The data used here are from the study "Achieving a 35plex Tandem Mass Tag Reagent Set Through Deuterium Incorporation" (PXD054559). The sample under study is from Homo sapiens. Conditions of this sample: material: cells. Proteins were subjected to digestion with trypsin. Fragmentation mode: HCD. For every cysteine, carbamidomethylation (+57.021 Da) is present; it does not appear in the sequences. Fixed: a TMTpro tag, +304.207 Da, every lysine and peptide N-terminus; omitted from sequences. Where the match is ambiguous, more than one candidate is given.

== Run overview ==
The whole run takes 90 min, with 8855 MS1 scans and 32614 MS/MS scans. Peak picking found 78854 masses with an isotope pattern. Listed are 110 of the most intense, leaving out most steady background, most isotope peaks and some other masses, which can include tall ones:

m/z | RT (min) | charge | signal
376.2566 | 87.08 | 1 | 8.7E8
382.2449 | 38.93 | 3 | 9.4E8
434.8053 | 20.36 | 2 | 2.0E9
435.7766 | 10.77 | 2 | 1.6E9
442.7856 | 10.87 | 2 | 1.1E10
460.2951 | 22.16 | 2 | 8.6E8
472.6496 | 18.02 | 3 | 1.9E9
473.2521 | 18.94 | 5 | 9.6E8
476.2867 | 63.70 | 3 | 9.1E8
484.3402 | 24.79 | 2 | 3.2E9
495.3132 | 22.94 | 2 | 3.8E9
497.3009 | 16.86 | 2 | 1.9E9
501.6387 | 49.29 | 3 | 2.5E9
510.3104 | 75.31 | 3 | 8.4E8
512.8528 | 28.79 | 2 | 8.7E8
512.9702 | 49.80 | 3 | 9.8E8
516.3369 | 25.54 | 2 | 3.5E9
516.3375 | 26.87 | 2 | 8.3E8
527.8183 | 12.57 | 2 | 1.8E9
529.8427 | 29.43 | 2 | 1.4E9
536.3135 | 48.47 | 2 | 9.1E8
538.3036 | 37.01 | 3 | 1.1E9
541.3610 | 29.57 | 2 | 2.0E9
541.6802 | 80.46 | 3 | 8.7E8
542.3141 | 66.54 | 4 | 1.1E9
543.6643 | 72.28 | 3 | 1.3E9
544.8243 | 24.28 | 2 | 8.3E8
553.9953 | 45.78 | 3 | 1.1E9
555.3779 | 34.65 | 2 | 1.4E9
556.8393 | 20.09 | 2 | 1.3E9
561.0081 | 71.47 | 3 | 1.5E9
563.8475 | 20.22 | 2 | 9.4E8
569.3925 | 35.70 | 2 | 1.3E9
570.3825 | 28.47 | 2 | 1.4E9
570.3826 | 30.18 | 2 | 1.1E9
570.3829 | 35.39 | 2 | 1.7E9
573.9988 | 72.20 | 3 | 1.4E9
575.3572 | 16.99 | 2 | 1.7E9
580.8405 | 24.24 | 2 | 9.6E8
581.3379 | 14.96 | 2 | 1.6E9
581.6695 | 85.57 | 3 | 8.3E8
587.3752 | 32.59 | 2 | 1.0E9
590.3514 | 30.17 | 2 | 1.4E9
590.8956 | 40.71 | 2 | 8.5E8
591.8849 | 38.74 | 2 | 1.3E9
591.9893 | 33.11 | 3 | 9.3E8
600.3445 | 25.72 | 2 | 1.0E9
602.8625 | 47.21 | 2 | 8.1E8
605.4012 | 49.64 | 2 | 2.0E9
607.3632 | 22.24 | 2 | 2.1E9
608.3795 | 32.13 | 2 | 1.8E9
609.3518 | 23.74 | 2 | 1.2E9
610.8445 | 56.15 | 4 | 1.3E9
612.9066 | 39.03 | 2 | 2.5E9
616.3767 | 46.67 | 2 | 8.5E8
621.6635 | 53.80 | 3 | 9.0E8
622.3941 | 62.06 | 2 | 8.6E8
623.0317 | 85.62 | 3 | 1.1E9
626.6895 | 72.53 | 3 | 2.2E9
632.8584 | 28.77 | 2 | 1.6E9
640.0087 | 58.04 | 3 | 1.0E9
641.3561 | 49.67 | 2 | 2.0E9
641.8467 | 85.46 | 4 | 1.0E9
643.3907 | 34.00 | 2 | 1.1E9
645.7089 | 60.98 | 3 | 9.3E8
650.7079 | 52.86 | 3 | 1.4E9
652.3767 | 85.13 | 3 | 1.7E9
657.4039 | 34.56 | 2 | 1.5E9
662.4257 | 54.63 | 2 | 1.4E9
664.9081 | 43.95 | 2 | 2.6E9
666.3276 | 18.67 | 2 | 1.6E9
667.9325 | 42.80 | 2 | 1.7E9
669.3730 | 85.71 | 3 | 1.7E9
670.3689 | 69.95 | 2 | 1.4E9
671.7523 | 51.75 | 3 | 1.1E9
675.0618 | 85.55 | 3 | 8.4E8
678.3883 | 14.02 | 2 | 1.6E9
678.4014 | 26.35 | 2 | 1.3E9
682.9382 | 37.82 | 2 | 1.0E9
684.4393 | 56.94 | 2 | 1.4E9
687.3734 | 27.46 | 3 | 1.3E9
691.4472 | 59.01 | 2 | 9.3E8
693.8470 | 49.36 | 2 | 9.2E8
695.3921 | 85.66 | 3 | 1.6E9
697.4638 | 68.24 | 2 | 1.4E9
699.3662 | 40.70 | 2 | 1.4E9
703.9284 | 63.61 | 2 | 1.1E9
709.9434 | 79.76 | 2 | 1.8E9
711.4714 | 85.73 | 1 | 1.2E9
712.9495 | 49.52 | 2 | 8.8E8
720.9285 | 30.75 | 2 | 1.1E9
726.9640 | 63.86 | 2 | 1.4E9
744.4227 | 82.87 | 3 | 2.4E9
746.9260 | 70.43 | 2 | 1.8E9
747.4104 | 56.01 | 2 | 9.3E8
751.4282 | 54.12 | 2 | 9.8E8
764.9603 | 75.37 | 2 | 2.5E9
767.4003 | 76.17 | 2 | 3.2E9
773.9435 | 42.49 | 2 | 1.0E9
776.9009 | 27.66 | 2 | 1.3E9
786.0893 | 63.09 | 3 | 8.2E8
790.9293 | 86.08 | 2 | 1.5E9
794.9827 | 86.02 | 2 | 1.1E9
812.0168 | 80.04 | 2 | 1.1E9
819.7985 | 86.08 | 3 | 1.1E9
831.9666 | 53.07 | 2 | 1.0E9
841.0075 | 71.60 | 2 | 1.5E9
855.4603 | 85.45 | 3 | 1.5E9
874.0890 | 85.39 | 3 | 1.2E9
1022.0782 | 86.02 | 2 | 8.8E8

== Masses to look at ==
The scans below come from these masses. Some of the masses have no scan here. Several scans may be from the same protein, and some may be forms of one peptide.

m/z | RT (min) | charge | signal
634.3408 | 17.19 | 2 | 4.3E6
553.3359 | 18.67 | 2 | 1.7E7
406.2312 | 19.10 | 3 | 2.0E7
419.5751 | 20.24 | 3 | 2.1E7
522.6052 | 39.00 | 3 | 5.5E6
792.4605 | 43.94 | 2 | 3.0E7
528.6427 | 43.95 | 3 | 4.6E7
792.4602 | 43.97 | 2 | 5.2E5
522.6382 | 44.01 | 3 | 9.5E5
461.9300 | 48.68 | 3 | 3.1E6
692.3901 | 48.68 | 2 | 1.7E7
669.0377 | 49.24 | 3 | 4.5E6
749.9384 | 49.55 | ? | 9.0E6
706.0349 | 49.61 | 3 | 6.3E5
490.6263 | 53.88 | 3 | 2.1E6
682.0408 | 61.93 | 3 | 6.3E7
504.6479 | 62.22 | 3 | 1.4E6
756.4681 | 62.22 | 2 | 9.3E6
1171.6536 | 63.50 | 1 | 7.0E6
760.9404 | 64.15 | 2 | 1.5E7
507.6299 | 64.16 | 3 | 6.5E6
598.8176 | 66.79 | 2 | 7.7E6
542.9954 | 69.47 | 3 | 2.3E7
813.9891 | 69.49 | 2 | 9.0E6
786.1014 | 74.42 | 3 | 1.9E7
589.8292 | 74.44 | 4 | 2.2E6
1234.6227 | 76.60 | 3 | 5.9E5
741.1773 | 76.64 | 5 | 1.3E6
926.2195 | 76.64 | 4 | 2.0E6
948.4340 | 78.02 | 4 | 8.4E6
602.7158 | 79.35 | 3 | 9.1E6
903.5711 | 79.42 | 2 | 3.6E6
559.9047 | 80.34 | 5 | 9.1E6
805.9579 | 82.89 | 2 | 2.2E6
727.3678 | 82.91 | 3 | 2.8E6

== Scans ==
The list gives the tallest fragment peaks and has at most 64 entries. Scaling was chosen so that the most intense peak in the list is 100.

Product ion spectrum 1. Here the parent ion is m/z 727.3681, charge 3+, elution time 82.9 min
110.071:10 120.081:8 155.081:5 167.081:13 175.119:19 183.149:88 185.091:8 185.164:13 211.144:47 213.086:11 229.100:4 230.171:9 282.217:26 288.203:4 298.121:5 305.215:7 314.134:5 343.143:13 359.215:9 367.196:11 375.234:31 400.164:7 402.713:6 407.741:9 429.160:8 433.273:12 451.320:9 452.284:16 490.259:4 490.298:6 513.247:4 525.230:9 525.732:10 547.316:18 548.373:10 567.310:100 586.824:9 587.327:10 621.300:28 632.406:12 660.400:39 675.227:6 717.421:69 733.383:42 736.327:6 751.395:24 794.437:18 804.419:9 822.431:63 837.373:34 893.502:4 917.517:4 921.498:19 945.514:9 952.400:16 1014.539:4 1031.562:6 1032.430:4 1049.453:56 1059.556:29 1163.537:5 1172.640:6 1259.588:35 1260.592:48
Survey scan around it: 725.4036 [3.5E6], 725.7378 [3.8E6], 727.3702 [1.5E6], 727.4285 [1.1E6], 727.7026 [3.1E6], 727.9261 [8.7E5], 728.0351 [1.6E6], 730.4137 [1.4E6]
Matched peaks:
175.119 → y(1)
288.203 → y(2)
375.234 → y(3)
490.259 → y(4)
621.300 → y(5)
736.327 → y(6)
837.373 → y(7)
952.400 → y(8)
1049.453 → y(9)
525.230 → y(9) 2+
1259.588 → y(11)
452.284 → b(1)
567.310 → b(2)
751.395 → b(4)
822.431 → b(5)
921.498 → b(6)
1032.430 → y(9)-NH3
733.383 → b(4)-H2O
804.419 → b(5)-H2O
794.437 → a(5)
893.502 → a(6)
167.081 → PS-H2O internal
183.149 → PL-CO internal
185.091 → PS internal
211.144 → PL internal
213.086 → DP internal
314.134 → PDT internal
429.160 → PDTD internal
675.227 → PDTDMD internal
120.081 → immonium F
305.215 → tag ion
525.732 → y(9) 2+ isotope
1260.592 → y(11) isotope
ID: FDPSAVPLPDTDMDSLR
Probability correct: 0.99
From: tRNA (cytosine(72)-C(5))-methyltransferase NSUN6 (NSUN6, Q8TEA1)

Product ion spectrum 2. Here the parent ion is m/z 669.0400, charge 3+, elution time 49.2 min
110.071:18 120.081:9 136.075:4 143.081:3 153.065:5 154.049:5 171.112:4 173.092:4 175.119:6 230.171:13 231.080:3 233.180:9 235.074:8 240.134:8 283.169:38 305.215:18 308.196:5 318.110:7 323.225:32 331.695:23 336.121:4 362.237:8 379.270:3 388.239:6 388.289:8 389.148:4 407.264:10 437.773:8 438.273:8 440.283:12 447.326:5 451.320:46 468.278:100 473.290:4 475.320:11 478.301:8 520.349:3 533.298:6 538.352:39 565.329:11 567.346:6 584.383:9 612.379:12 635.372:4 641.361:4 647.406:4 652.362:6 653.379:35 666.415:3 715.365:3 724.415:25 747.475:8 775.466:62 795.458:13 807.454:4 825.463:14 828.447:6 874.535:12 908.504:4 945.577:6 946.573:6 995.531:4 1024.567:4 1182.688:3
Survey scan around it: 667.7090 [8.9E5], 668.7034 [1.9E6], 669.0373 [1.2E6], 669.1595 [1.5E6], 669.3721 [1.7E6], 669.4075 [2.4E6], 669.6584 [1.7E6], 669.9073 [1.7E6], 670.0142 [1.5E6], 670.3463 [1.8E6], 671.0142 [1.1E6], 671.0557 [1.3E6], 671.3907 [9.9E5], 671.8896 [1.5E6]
Matched peaks:
451.320 → y(1)
538.352 → y(2)
653.379 → y(3)
724.415 → y(4)
825.463 → y(5)
468.278 → b(1)
565.329 → b(2)
775.466 → b(4)
874.535 → b(5)
945.577 → b(6)
635.372 → y(3)-H2O
807.454 → y(5)-H2O
908.504 → y(6)-CH4SO
995.531 → y(7)-CH4SO
440.283 → a(1)
747.475 → a(4)
171.112 → VA internal
173.092 → TA internal
235.074 → SM[Oxidation] internal
308.196 → PPI internal
318.110 → SM[Oxidation]T-H2O internal
336.121 → SM[Oxidation]T internal
407.264 → PPIV internal
478.301 → PPIVA internal
136.075 → immonium Y
305.215 → tag ion
946.573 → b(6) isotope
ID: YPPIVASM[Oxidation]TADSK picked at isotope +1
Probability correct: 0.99
From: Large ribosomal subunit protein mL65 (MRPS30, Q9NP92)

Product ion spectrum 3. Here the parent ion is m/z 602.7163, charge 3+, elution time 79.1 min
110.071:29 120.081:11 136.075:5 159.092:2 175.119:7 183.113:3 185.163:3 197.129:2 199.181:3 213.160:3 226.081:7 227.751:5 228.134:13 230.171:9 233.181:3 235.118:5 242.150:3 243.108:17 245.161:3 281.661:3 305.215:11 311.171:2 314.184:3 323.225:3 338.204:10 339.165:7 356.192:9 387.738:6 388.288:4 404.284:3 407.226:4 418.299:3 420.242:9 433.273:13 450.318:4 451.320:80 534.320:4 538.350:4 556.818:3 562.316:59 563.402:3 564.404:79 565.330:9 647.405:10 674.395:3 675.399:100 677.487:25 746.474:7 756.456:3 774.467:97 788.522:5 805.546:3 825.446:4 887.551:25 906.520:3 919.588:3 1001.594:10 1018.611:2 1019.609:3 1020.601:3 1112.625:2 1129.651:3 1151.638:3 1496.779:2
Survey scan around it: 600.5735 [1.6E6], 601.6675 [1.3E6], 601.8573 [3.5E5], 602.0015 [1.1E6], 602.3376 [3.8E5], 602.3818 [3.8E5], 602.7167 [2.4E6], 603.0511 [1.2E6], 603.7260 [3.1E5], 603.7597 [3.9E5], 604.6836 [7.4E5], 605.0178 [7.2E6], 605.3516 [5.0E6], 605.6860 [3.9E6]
Matched peaks:
451.320 → y(1)
564.404 → y(2)
677.487 → y(3)
805.546 → y(4)
919.588 → y(5)
433.273 → b(1)
562.316 → b(2)
675.399 → b(3)
774.467 → b(4)
887.551 → b(5)
1001.594 → b(6)
1129.651 → b(7)
788.522 → y(4)-NH3
756.456 → b(4)-H2O
1112.625 → b(7)-NH3
534.320 → a(2)
647.405 → a(3)
746.474 → a(4)
185.163 → LV-CO internal
213.160 → LV internal
228.134 → LN internal
242.150 → QL internal
243.108 → NQ internal
356.192 → LNQ internal
305.215 → tag ion
ID: QELVLNQLIK
Probability correct: 0.99
From: HAUS augmin-like complex subunit 3 (HAUS3, Q68CZ6)

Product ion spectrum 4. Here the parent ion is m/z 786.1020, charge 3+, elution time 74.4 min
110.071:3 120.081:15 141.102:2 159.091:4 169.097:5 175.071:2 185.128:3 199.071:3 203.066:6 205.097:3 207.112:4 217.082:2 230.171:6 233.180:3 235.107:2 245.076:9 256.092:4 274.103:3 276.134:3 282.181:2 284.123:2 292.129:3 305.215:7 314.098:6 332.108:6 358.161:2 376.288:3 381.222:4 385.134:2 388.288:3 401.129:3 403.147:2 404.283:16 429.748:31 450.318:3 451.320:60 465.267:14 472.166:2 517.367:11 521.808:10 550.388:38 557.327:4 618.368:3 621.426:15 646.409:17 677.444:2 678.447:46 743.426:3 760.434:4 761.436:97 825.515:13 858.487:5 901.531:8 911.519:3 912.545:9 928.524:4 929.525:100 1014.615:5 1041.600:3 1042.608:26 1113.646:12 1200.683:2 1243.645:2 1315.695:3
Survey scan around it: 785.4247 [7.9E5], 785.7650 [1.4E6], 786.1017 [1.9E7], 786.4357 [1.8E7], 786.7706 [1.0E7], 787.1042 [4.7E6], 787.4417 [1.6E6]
Matched peaks:
451.320 → y(1)
550.388 → y(2)
621.426 → y(3)
678.447 → y(4)
825.515 → y(5)
912.545 → y(6)
1243.645 → y(9)
404.283 → b(1)
517.367 → b(2)
646.409 → b(3)
761.436 → b(4)
858.487 → b(5)
929.525 → b(6)
1042.608 → b(7)
1113.646 → b(8)
1200.683 → b(9)
1315.695 → b(10)
743.426 → b(4)-H2O
911.519 → b(6)-H2O
376.288 → a(1)
901.531 → a(6)
1014.615 → a(7)
141.102 → PA-CO internal
169.097 → PA internal
175.071 → SD-CO internal
185.128 → AI internal
199.071 → ES-H2O internal
203.066 → SD internal
205.097 → FG internal
207.112 → SF-CO internal
217.082 → ES internal
235.107 → SF internal
245.076 → ED internal
256.092 → ASD-H2O internal
274.103 → ASD internal
276.134 → FGA internal
282.181 → PAI internal
284.123 → DPA internal
292.129 → SFG internal
314.098 → SDE-H2O internal
332.108 → SDE internal
358.161 → LED internal
403.147 → ASDE internal
120.081 → immonium F
305.215 → tag ion
ID: VLEDPAIASDESFGAVK
Probability correct: 0.99
From: NAD kinase (NADK, O95544)

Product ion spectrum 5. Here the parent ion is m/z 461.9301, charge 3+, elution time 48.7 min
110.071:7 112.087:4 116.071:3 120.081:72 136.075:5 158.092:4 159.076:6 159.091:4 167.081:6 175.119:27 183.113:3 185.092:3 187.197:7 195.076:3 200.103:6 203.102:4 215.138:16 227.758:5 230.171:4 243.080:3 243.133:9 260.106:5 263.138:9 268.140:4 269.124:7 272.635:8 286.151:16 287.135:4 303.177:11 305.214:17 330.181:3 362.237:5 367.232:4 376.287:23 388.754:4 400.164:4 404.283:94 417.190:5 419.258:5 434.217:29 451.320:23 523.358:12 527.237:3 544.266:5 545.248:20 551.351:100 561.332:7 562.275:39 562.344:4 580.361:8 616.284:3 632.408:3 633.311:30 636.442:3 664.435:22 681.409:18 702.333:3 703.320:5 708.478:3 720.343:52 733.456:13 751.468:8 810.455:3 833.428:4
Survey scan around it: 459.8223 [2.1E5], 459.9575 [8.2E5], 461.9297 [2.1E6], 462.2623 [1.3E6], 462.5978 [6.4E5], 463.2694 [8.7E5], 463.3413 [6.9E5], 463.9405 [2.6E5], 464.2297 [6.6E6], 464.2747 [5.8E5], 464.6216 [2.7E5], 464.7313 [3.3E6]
Matched peaks:
175.119 → y(1)
303.177 → y(2)
434.217 → y(3)
562.275 → y(4)
633.311 → y(5)
720.343 → y(6)
833.428 → y(7)
404.283 → b(1)
551.351 → b(2)
664.435 → b(3)
751.468 → b(4)
158.092 → y(1)-NH3
286.151 → y(2)-NH3
417.190 → y(3)-NH3
544.266 → y(4)-H2O
545.248 → y(4)-NH3
616.284 → y(5)-NH3
702.333 → y(6)-H2O
703.320 → y(6)-NH3
733.456 → b(4)-H2O
376.287 → a(1)
523.358 → a(2)
636.442 → a(3)
159.076 → SA internal
200.103 → AQ internal
260.106 → QM internal
269.124 → SAQ-H2O internal
287.135 → SAQ internal
112.087 → immonium R-NH3
120.081 → immonium F
305.214 → tag ion
ID: VFLSAQMQR
Probability correct: 0.99
From: Protein ITPRID2 (ITPRID2, P28290)

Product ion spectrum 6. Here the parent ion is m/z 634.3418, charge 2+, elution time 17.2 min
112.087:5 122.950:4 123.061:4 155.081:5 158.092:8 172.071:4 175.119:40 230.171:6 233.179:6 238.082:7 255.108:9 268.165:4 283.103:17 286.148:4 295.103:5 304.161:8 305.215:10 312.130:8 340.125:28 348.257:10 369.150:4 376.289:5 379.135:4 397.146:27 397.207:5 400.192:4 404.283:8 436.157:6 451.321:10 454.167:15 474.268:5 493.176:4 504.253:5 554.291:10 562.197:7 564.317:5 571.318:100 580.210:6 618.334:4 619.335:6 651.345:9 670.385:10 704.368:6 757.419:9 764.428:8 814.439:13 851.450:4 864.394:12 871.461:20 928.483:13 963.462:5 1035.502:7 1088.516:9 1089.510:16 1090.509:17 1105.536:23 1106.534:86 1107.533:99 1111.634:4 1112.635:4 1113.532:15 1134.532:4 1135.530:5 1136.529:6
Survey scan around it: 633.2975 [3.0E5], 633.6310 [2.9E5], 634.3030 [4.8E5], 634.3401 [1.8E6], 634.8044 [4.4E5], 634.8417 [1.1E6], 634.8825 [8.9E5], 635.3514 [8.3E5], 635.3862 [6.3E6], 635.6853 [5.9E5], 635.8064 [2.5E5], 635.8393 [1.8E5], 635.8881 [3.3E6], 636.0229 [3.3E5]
Matched peaks:
175.119 → y(1)
504.253 → y(4)
704.368 → y(6)
864.394 → y(7)
404.283 → b(1)
564.317 → b(2)
651.345 → b(3)
764.428 → b(4)
158.092 → y(1)-NH3
286.148 → y(2)-NH3
400.192 → y(3)-NH3
376.289 → a(1)
112.087 → immonium R-NH3
305.215 → tag ion
ID: VCSLSNQR
Probability correct: 0.90
From: Protein ITPRID2 (ITPRID2, P28290)

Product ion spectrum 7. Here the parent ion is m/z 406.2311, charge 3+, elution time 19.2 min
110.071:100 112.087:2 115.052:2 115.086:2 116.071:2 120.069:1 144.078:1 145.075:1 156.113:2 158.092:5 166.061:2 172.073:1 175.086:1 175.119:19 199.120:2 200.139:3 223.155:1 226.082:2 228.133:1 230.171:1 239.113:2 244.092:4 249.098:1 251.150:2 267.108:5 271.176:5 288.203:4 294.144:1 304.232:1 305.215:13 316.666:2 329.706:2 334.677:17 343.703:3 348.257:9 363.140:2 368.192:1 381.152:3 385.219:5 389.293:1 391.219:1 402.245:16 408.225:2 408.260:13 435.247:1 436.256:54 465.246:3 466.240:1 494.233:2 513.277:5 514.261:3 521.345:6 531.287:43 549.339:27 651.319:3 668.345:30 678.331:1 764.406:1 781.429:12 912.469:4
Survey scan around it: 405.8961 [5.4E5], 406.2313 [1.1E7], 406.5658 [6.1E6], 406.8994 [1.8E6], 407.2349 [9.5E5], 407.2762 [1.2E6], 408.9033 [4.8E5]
Matched peaks:
175.119 → y(1)
288.203 → y(2)
402.245 → y(3)
531.287 → y(4)
668.345 → y(5)
334.677 → y(5) 2+
781.429 → y(6)
391.219 → y(6) 2+
436.256 → b(1)
549.339 → b(2)
343.703 → b(3) 2+
408.225 → b(4) 2+
465.246 → b(5) 2+
158.092 → y(1)-NH3
271.176 → y(2)-NH3
385.219 → y(3)-NH3
513.277 → y(4)-H2O
514.261 → y(4)-NH3
651.319 → y(5)-NH3
764.406 → y(6)-NH3
408.260 → a(1)
521.345 → a(2)
200.139 → NL-CO internal
223.155 → IH-CO internal
226.082 → EN-H2O internal
228.133 → NL internal
239.113 → HE-CO internal
244.092 → EN internal
249.098 → HE-H2O internal
251.150 → IH internal
267.108 → HE internal
363.140 → HEN-H2O internal
381.152 → HEN internal
494.233 → IHEN internal
110.071 → immonium H
112.087 → immonium R-NH3
305.215 → tag ion
ID: MIHENLR
Probability correct: 0.99
From: Nucleolus and neural progenitor protein (NEPRO, Q6NW34)

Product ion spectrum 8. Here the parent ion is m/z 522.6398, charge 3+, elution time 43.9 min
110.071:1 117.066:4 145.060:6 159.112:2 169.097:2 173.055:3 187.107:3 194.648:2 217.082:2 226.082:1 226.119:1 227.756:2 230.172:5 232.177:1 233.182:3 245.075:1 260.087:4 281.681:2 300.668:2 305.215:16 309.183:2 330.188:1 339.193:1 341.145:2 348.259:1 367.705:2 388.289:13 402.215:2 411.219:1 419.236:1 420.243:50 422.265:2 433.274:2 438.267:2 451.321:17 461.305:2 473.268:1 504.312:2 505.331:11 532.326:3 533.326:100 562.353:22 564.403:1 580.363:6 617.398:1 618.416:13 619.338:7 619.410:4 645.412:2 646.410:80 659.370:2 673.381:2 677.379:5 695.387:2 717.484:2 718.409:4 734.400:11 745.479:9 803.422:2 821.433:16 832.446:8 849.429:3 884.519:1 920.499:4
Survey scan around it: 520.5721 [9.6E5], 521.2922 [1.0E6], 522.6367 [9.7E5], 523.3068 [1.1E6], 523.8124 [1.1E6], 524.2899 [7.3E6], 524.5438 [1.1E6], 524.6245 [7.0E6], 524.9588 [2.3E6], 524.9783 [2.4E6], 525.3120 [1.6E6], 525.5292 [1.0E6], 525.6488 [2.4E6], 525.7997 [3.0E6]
Matched peaks: none made
ID: unidentified

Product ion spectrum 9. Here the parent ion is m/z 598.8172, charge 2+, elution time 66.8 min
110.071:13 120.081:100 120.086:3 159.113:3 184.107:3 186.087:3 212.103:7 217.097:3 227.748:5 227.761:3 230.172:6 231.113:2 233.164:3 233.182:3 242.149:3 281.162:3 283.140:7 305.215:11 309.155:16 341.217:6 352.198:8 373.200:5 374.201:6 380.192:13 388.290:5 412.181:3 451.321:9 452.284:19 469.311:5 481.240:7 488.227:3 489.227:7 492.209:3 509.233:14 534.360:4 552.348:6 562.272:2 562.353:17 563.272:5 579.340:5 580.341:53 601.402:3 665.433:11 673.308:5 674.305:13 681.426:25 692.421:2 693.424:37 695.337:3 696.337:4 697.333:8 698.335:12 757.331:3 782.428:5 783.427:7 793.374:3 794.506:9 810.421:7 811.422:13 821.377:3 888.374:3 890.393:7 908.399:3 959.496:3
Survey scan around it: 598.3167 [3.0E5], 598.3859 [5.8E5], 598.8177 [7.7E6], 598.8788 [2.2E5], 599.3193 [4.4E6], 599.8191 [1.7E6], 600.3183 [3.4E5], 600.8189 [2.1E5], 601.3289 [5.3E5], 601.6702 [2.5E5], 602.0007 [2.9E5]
Matched peaks: none made
ID: unknown

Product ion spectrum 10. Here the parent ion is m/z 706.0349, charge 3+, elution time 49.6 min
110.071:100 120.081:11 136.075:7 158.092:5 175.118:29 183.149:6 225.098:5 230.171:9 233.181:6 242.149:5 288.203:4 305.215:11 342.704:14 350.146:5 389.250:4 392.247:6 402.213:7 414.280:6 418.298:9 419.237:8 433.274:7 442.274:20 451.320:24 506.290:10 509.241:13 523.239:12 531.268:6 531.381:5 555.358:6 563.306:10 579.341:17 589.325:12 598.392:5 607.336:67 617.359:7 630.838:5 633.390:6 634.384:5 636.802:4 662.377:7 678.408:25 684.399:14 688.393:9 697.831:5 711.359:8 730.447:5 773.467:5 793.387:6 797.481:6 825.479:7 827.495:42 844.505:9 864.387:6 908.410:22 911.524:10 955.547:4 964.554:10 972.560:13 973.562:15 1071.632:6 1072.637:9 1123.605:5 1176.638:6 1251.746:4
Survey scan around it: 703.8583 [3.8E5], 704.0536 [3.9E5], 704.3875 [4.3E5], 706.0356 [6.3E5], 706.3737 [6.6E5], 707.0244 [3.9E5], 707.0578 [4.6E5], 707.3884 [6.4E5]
Matched peaks:
175.118 → y(1)
419.237 → y(3)
773.467 → y(6)
844.505 → y(7)
972.560 → y(8)
1071.632 → y(9)
433.274 → b(1)
793.387 → b(4)
908.410 → b(5)
523.239 → b(6) 2+
636.802 → b(8) 2+
158.092 → y(1)-NH3
402.213 → y(3)-NH3
110.071 → immonium H
120.081 → immonium F
305.215 → tag ion
973.562 → y(8) isotope
ID: QACEDHVQAQILPFR
Probability correct: 0.99
From: Cullin-4A (CUL4A, Q13619)

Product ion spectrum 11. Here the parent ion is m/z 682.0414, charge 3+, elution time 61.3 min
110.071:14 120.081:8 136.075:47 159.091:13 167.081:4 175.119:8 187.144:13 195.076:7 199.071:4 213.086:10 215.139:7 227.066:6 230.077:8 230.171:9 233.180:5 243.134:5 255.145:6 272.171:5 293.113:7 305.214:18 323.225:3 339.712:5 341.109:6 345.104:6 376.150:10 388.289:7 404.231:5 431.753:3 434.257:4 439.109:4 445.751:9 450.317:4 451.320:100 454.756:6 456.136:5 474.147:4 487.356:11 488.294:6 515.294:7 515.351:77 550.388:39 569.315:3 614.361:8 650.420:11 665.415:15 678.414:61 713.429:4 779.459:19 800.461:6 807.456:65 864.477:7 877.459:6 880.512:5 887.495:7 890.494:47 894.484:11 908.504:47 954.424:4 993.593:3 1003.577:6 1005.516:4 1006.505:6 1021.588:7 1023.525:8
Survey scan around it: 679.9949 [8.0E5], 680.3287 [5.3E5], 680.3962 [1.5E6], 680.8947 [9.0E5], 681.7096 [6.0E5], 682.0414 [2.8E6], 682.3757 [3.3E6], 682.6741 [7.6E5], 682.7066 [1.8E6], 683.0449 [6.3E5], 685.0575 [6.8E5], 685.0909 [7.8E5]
Matched peaks:
451.320 → y(1)
550.388 → y(2)
665.415 → y(3)
779.459 → y(4)
894.484 → y(5)
1023.525 → y(6)
515.351 → b(2)
678.414 → b(3)
807.456 → b(4)
908.504 → b(5)
1021.588 → b(6)
877.459 → y(5)-NH3
1005.516 → y(6)-H2O
1006.505 → y(6)-NH3
890.494 → b(5)-H2O
1003.577 → b(6)-H2O
487.356 → a(2)
650.420 → a(3)
880.512 → a(5)
993.593 → a(6)
187.144 → TI-CO internal
215.139 → TI internal
230.077 → DN internal
243.134 → IE internal
293.113 → YE internal
345.104 → DND internal
474.147 → EDND internal
136.075 → immonium Y
305.214 → tag ion
ID: PLYETIEDNDVK
Probability correct: 0.99
From: Large ribosomal subunit protein mL65 (MRPS30, Q9NP92)

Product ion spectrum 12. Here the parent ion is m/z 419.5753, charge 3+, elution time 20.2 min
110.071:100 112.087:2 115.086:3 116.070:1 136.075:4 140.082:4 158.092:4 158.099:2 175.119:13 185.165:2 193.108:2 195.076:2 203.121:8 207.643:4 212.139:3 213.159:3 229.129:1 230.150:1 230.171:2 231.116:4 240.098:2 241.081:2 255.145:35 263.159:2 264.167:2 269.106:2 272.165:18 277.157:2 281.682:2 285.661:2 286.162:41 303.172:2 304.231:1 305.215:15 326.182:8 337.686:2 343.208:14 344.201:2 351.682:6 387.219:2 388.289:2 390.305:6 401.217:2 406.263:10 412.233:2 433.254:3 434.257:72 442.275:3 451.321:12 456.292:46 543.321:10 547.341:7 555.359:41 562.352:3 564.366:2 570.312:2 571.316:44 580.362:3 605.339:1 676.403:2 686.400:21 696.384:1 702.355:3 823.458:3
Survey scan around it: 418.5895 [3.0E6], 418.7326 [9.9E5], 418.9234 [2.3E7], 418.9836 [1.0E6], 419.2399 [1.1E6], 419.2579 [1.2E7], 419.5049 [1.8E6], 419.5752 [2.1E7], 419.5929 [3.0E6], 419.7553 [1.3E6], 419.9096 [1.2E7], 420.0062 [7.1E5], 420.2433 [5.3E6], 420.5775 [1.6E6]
Matched peaks:
175.119 → y(1)
343.208 → y(3)
456.292 → y(4)
555.359 → y(5)
686.400 → y(6)
823.458 → y(7)
412.233 → y(7) 2+
434.257 → b(1)
571.316 → b(2)
286.162 → b(2) 2+
702.355 → b(3)
351.682 → b(3) 2+
401.217 → b(4) 2+
158.092 → y(1)-NH3
255.145 → y(2)-NH3
326.182 → y(3)-NH3
277.157 → b(2)-H2O 2+
406.263 → a(1)
543.321 → a(2)
185.165 → VL-CO internal
203.121 → MV-CO internal
213.159 → VL internal
231.116 → MV internal
269.106 → HM internal
344.201 → MVL internal
110.071 → immonium H
112.087 → immonium R-NH3
305.215 → tag ion
ID: EHMVLAPR
Probability correct: 0.99
From: Chromatin assembly factor 1 subunit A (CHAF1A, Q13111)

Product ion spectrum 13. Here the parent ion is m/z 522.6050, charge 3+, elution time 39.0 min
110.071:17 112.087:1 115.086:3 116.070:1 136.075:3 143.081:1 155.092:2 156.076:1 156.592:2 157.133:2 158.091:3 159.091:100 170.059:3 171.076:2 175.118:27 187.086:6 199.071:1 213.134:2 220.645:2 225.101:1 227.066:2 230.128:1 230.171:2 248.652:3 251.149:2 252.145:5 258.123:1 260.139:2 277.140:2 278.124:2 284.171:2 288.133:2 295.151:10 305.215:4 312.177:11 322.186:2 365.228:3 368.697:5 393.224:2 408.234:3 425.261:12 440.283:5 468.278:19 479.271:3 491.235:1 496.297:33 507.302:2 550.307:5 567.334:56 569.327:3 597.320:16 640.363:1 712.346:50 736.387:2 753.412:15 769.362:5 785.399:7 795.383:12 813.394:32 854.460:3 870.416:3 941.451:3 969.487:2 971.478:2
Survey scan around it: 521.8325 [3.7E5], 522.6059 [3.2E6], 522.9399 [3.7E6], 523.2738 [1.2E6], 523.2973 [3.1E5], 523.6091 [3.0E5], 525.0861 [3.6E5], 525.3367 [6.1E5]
Matched peaks:
175.118 → y(1)
312.177 → y(2)
156.592 → y(2) 2+
425.261 → y(3)
213.134 → y(3) 2+
496.297 → y(4)
248.652 → y(4) 2+
567.334 → y(5)
284.171 → y(5) 2+
753.412 → y(6)
854.460 → y(7)
969.487 → y(8)
468.278 → b(1)
597.320 → b(2)
712.346 → b(3)
813.394 → b(4)
158.091 → y(1)-NH3
295.151 → y(2)-NH3
408.234 → y(3)-NH3
479.271 → y(4)-NH3
550.307 → y(5)-NH3
736.387 → y(6)-NH3
368.697 → y(6)-NH3 2+
795.383 → b(4)-H2O
440.283 → a(1)
569.327 → a(2)
785.399 → a(4)
115.086 → AA-CO internal
143.081 → AA internal
230.128 → WA-CO internal
251.149 → LH internal
258.123 → WA internal
260.139 → TW-CO internal
288.133 → TW internal
322.186 → ALH internal
393.224 → AALH internal
110.071 → immonium H
112.087 → immonium R-NH3
136.075 → immonium Y
159.091 → immonium W
305.215 → tag ion
ID: YEDTWAALHR
Probability correct: 0.99
From: Dysbindin (DTNBP1, Q96EV8)

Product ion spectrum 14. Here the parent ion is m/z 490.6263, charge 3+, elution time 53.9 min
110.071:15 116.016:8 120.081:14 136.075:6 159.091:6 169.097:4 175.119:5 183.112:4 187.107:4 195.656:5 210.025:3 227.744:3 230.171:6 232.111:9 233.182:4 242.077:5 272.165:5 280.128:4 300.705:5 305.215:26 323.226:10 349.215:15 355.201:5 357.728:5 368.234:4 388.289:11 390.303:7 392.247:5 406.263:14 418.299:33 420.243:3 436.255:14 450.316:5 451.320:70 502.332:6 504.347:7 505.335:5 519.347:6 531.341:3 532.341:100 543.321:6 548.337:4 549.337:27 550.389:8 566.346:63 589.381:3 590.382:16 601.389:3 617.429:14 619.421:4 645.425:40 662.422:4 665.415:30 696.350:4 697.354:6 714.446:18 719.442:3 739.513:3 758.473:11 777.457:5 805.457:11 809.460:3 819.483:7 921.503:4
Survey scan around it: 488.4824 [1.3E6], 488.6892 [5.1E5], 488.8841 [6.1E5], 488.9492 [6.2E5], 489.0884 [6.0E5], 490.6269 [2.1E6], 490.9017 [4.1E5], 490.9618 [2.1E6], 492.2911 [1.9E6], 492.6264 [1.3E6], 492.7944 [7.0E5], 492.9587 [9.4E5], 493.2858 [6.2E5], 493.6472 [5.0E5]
Matched peaks:
451.320 → y(1)
566.346 → y(2)
665.415 → y(3)
418.299 → b(1)
532.341 → b(2)
645.425 → b(3)
805.457 → b(4)
548.337 → y(2)-H2O
921.503 → y(5)-NH3
390.303 → a(1)
504.347 → a(2)
617.429 → a(3)
777.457 → a(4)
305.215 → tag ion
ID: LNLCVDK
Probability correct: 0.98
From: Protein ITPRID2 (ITPRID2, P28290)

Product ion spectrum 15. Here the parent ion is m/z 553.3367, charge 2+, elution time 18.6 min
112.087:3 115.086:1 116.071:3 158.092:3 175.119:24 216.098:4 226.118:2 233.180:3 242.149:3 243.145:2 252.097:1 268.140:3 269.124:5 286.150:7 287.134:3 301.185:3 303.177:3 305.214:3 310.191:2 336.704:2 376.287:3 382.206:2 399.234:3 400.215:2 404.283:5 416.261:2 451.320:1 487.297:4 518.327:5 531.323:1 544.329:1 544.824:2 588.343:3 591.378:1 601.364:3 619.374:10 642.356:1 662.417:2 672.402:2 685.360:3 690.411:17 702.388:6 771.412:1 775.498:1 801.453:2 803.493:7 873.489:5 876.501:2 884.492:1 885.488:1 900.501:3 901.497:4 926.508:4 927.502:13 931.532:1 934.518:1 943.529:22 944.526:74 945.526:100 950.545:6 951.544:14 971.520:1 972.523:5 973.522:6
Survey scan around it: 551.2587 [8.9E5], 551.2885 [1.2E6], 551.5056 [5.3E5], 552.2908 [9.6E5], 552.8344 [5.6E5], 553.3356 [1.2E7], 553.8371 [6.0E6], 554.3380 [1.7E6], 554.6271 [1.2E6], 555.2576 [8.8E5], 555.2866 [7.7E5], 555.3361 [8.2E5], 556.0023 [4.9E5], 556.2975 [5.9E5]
Matched peaks:
175.119 → y(1)
303.177 → y(2)
416.261 → y(3)
487.297 → y(4)
588.343 → y(5)
702.388 → y(6)
404.283 → b(1)
518.327 → b(2)
619.374 → b(3)
690.411 → b(4)
803.493 → b(5)
158.092 → y(1)-NH3
286.150 → y(2)-NH3
399.234 → y(3)-NH3
685.360 → y(6)-NH3
601.364 → b(3)-H2O
672.402 → b(4)-H2O
376.287 → a(1)
591.378 → a(3)
662.417 → a(4)
775.498 → a(5)
544.329 → precursor-H2O 2+
544.824 → precursor-NH3 2+
269.124 → NTA-H2O internal
287.134 → NTA internal
112.087 → immonium R-NH3
305.214 → tag ion
ID: VNTALQR
Probability correct: 0.99
From: Protein ITPRID2 (ITPRID2, P28290)

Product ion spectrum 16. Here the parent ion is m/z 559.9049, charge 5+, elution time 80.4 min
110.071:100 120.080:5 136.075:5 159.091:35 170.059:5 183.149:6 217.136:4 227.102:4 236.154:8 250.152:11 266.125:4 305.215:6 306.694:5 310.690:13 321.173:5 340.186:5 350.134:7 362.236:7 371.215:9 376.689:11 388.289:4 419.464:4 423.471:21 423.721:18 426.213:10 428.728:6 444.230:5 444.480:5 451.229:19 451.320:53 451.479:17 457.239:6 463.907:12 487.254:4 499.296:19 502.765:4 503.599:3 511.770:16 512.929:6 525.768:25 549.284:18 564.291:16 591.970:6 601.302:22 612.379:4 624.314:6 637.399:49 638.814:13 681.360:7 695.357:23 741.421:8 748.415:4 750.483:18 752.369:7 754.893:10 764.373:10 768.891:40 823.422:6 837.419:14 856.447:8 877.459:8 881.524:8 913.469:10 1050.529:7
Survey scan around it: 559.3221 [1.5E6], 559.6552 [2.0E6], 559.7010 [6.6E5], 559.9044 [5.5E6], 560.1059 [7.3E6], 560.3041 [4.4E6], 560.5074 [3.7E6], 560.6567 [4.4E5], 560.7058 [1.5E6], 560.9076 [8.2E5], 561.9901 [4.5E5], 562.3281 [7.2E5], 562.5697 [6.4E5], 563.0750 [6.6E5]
Matched peaks:
451.320 → y(1)
637.399 → y(2)
750.483 → y(3)
881.524 → y(4)
362.236 → b(1)
499.296 → b(2)
250.152 → b(2) 2+
612.379 → b(3)
306.694 → b(3) 2+
741.421 → b(4)
371.215 → b(4) 2+
856.447 → b(5)
428.728 → b(5) 2+
913.469 → b(6)
457.239 → b(6) 2+
1050.529 → b(7)
525.768 → b(7) 2+
638.814 → b(9) 2+
426.213 → b(9) 3+
695.357 → b(10) 2+
463.907 → b(10) 3+
768.891 → b(11) 2+
512.929 → b(11) 3+
837.419 → b(12) 2+
601.302 → b(13) 3+
310.690 → y(2)-NH3 2+
227.102 → PE internal
266.125 → HQ internal
340.186 → PEL internal
487.254 → PELF internal
624.314 → PELFH internal
752.369 → PELFHQ internal
110.071 → immonium H
120.080 → immonium F
159.091 → immonium W
305.215 → tag ion
ID: GHLEN[Deamidated]GHPELFHQLMLWK
Probability correct: 0.99
From: Gem-associated protein 5 (GEMIN5, Q8TEQ6)

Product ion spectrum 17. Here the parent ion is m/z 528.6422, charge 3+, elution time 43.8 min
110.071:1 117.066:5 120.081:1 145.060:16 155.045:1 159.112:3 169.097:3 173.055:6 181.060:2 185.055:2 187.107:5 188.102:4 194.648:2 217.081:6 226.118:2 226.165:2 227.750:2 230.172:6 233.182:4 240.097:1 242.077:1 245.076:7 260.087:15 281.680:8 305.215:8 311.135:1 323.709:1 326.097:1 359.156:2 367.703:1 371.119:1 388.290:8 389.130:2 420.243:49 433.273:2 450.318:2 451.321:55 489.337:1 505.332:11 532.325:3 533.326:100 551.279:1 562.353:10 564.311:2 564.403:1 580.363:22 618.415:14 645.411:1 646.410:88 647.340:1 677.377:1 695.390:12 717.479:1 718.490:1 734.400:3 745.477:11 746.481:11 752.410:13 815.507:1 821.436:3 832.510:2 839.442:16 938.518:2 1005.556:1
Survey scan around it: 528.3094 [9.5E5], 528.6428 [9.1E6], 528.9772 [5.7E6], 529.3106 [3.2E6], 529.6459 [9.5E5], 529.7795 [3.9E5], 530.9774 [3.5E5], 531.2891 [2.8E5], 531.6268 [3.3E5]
Matched peaks:
451.321 → y(1)
226.165 → y(1) 2+
580.363 → y(2)
695.390 → y(3)
752.410 → y(4)
839.442 → y(5)
938.518 → y(6)
420.243 → b(1)
533.326 → b(2)
646.410 → b(3)
745.477 → b(4)
832.510 → b(5)
562.353 → y(2)-H2O
281.680 → y(2)-H2O 2+
677.377 → y(3)-H2O
734.400 → y(4)-H2O
367.703 → y(4)-H2O 2+
821.436 → y(5)-H2O
505.332 → a(2)
618.415 → a(3)
717.479 → a(4)
117.066 → SG-CO internal
145.060 → SG internal
159.112 → VS-CO internal
169.097 → VS-H2O internal
173.055 → GD internal
187.107 → VS internal
217.081 → DE-CO internal
242.077 → SGD-H2O internal
245.076 → DE internal
260.087 → SGD internal
359.156 → VSGD internal
389.130 → SGDE internal
305.215 → tag ion
ID: DLIVSGDEK
Probability correct: 0.99
From: Gem-associated protein 5 (GEMIN5, Q8TEQ6)

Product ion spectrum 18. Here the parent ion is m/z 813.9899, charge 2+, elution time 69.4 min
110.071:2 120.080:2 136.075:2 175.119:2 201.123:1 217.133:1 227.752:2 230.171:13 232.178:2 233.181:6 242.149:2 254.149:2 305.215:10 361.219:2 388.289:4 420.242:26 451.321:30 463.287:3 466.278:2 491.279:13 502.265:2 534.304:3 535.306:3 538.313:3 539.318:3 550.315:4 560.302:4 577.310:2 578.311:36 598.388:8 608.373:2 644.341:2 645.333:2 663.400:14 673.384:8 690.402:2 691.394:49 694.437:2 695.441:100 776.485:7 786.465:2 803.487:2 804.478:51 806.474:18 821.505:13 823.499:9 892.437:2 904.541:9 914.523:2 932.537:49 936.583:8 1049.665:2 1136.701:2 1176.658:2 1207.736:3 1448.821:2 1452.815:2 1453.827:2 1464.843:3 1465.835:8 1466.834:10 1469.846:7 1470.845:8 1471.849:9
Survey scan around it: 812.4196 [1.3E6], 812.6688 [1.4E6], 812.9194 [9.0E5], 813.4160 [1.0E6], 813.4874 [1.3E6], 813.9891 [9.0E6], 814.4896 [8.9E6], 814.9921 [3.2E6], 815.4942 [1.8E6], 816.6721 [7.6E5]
Matched peaks:
451.321 → y(1)
598.388 → y(2)
695.441 → y(3)
823.499 → y(4)
936.583 → y(5)
1049.665 → y(6)
1136.701 → y(7)
1207.736 → y(8)
420.242 → b(1)
491.279 → b(2)
578.311 → b(3)
691.394 → b(4)
804.478 → b(5)
932.537 → b(6)
1176.658 → b(8)
806.474 → y(4)-NH3
560.302 → b(3)-H2O
673.384 → b(4)-H2O
786.465 → b(5)-H2O
914.523 → b(6)-H2O
463.287 → a(2)
550.315 → a(3)
663.400 → a(4)
776.485 → a(5)
904.541 → a(6)
201.123 → SL internal
242.149 → LQ internal
120.080 → immonium F
305.215 → tag ion
ID: DASLLQPFK
Probability correct: 0.99
From: NAD kinase (NADK, O95544)

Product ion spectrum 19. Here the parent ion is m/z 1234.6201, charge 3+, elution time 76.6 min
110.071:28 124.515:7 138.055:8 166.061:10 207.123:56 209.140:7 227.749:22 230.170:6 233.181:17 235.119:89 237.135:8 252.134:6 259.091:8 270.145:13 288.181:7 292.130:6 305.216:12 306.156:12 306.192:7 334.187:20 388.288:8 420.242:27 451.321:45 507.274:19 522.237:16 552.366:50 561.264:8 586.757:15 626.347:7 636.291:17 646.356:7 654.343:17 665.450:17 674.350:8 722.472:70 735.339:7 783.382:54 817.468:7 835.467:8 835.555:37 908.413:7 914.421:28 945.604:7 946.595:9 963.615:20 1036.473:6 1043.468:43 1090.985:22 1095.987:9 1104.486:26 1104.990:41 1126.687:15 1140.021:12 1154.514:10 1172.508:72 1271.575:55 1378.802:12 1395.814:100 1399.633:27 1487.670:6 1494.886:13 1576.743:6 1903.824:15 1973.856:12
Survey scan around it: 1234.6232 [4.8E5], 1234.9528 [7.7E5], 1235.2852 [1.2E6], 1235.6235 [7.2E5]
Matched peaks:
451.321 → y(1)
552.366 → y(2)
665.450 → y(3)
722.472 → y(4)
835.555 → y(5)
963.615 → y(6)
1126.687 → y(7)
1395.814 → y(10)
1494.886 → y(11)
420.242 → b(1)
507.274 → b(2)
654.343 → b(3)
783.382 → b(4)
914.421 → b(5)
1043.468 → b(6)
1172.508 → b(7)
1271.575 → b(8)
1399.633 → b(9)
1973.856 → b(15)
1104.486 → b(17) 2+
945.604 → y(6)-H2O
946.595 → y(6)-NH3
626.347 → a(3)
207.123 → PH-CO internal
209.140 → HV-CO internal
235.119 → PH internal
237.135 → HV internal
252.134 → PAT-H2O internal
259.091 → EE internal
270.145 → PAT internal
292.130 → YQ internal
306.156 → APH internal
334.187 → PHV internal
561.264 → PATYQ internal
674.350 → PATYQL internal
110.071 → immonium H
305.216 → tag ion
1104.990 → b(17) 2+ isotope
ID: DSFEMEEVQSTEGEAPHVPATYQLGLTK
Probability correct: 0.99
From: Protein ITPRID2 (ITPRID2, P28290)

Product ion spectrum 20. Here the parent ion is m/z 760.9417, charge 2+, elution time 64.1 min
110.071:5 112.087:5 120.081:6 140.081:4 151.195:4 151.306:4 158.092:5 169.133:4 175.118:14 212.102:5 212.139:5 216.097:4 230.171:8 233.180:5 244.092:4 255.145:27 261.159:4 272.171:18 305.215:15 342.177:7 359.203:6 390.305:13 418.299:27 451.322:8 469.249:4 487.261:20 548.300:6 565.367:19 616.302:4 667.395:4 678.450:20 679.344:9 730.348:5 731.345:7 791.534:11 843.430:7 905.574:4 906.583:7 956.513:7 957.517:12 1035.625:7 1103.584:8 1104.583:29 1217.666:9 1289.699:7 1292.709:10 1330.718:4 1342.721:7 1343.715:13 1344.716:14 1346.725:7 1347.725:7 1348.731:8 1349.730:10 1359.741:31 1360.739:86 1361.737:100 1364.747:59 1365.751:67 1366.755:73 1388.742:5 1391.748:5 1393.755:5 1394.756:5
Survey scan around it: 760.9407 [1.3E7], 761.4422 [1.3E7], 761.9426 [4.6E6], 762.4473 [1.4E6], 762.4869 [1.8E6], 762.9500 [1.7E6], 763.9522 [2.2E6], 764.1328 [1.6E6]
Matched peaks:
175.118 → y(1)
272.171 → y(2)
359.203 → y(3)
487.261 → y(4)
616.302 → y(5)
730.348 → y(6)
843.430 → y(7)
956.513 → y(8)
1103.584 → y(9)
418.299 → b(1)
565.367 → b(2)
678.450 → b(3)
791.534 → b(4)
905.574 → b(5)
158.092 → y(1)-NH3
255.145 → y(2)-NH3
342.177 → y(3)-NH3
469.249 → y(4)-H2O
390.305 → a(1)
112.087 → immonium R-NH3
120.081 → immonium F
305.215 → tag ion
ID: LFLINEQSPR
Probability correct: 0.99
From: Nucleolus and neural progenitor protein (NEPRO, Q6NW34)

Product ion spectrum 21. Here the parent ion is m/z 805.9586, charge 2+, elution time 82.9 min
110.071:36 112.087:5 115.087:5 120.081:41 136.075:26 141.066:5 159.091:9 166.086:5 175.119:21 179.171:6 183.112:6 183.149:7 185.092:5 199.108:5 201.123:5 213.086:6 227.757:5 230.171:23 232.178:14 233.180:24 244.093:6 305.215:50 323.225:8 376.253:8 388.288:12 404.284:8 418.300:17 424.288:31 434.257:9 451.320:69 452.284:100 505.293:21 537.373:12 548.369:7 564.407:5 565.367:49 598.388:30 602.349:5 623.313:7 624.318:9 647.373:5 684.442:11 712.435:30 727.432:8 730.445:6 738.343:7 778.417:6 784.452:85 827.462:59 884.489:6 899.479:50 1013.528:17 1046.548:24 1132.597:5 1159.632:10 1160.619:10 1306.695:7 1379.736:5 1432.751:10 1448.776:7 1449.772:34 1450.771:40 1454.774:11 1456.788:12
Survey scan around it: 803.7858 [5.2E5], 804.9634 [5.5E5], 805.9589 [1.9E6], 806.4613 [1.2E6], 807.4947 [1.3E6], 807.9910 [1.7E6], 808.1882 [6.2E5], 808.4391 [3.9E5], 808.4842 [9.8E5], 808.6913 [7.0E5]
Matched peaks:
451.320 → y(1)
598.388 → y(2)
727.432 → y(3)
784.452 → y(4)
899.479 → y(5)
1046.548 → y(6)
1159.632 → y(7)
452.284 → b(1)
565.367 → b(2)
712.435 → b(3)
827.462 → b(4)
884.489 → b(5)
1013.528 → b(6)
424.288 → a(1)
537.373 → a(2)
684.442 → a(3)
120.081 → immonium F
305.215 → tag ion
ID: FIFN[Deamidated]GEFK
Probability correct: 0.99
From: Cullin-4A (CUL4A, Q13619)

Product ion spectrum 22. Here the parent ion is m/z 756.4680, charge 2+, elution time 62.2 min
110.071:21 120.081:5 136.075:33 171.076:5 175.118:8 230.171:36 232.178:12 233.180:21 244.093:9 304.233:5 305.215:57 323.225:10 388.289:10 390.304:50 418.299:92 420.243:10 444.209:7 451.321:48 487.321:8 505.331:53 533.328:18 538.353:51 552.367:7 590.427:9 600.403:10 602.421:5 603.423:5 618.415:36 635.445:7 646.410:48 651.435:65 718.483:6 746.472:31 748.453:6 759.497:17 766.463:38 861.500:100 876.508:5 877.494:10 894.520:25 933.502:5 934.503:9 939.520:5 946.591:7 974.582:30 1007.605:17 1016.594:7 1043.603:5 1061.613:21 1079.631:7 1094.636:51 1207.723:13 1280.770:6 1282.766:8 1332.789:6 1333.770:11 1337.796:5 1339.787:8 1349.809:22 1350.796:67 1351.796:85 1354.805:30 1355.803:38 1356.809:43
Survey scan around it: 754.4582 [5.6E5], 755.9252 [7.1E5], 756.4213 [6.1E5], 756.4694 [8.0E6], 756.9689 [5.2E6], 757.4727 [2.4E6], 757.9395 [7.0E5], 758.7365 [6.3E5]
Matched peaks:
451.321 → y(1)
538.353 → y(2)
651.435 → y(3)
766.463 → y(4)
894.520 → y(5)
1007.605 → y(6)
1094.636 → y(7)
418.299 → b(1)
505.331 → b(2)
618.415 → b(3)
746.472 → b(4)
861.500 → b(5)
974.582 → b(6)
1061.613 → b(7)
748.453 → y(4)-H2O
876.508 → y(5)-H2O
877.494 → y(5)-NH3
487.321 → b(2)-H2O
600.403 → b(3)-H2O
1043.603 → b(7)-H2O
390.304 → a(1)
718.483 → a(4)
946.591 → a(6)
244.093 → QD internal
444.209 → SLQD internal
305.215 → tag ion
ID: ISLQDLSK
Probability correct: 0.99
From: Protein phosphatase 1 regulatory subunit 12C (PPP1R12C, Q9BZL4)

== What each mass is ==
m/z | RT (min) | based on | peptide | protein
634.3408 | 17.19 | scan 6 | VCSLSNQR | ITPRID2
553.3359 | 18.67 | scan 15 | VNTALQR | ITPRID2
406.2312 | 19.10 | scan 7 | MIHENLR | NEPRO
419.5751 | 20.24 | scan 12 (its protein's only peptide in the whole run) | EHMVLAPR | CHAF1A (rests on one peptide)
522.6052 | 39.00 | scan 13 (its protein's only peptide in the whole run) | YEDTWAALHR | DTNBP1 (rests on one peptide)
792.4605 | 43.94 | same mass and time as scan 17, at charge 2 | DLIVSGDEK | GEMIN5
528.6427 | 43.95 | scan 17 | DLIVSGDEK | GEMIN5
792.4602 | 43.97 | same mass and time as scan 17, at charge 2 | DLIVSGDEK | GEMIN5
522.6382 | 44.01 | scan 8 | unassigned | -
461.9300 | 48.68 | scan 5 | VFLSAQMQR | ITPRID2
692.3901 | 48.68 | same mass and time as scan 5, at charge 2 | VFLSAQMQR | ITPRID2
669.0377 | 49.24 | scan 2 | YPPIVASM[Oxidation]TADSK picked at isotope +1 | MRPS30
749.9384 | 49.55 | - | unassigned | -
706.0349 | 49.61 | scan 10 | QACEDHVQAQILPFR | CUL4A
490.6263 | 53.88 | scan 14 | LNLCVDK | ITPRID2
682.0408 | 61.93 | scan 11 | PLYETIEDNDVK | MRPS30
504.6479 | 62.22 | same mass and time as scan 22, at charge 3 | ISLQDLSK | PPP1R12C
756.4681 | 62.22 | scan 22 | ISLQDLSK | PPP1R12C
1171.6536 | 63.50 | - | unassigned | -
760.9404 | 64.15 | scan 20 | LFLINEQSPR | NEPRO
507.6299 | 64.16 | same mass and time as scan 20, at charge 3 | LFLINEQSPR | NEPRO
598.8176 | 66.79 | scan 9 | unassigned | -
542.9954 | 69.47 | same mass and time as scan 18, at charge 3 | DASLLQPFK | NADK
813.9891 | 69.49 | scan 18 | DASLLQPFK | NADK
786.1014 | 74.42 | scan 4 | VLEDPAIASDESFGAVK | NADK
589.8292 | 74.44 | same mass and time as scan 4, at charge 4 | VLEDPAIASDESFGAVK | NADK
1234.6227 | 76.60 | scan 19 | DSFEMEEVQSTEGEAPHVPATYQLGLTK | ITPRID2
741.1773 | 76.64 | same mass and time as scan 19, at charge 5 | DSFEMEEVQSTEGEAPHVPATYQLGLTK | ITPRID2
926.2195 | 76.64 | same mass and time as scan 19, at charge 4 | DSFEMEEVQSTEGEAPHVPATYQLGLTK | ITPRID2
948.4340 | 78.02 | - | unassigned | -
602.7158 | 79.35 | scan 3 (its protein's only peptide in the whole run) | QELVLNQLIK | HAUS3 (rests on one peptide)
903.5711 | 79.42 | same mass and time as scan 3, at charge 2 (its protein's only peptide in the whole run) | QELVLNQLIK | HAUS3 (rests on one peptide)
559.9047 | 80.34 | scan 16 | GHLEN[Deamidated]GHPELFHQLMLWK | GEMIN5
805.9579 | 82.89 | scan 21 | FIFN[Deamidated]GEFK | CUL4A
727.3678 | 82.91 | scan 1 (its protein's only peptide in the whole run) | FDPSAVPLPDTDMDSLR | NSUN6 (rests on one peptide)

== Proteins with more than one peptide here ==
- Scans 2 and 11: 2 peptides of Large ribosomal subunit protein mL65 (MRPS30, Q9NP92). These scans cover residues 44-56 and 400-411 of its 439 residues.
- Scans 4 and 18: 2 peptides of NAD kinase (NADK, O95544). These scans cover residues 115-123 and 142-158 of its 446 residues.
- Scans 5, 6, 14, 15 and 19: 5 peptides of Protein ITPRID2 (ITPRID2, P28290). These scans cover residues 218-226, 302-308, 465-492, 691-697 and 702-709 of its 1259 residues.
- Scans 7 and 20: 2 peptides of Nucleolus and neural progenitor protein (NEPRO, Q6NW34). These scans cover residues 258-267 and 522-528 of its 567 residues.
- Scans 10 and 21: 2 peptides of Cullin-4A (CUL4A, Q13619). These scans cover residues 108-122 and 654-661 of its 759 residues.
- Scans 16 and 17: 2 peptides of Gem-associated protein 5 (GEMIN5, Q8TEQ6). These scans cover residues 123-131 and 912-929 of its 1508 residues.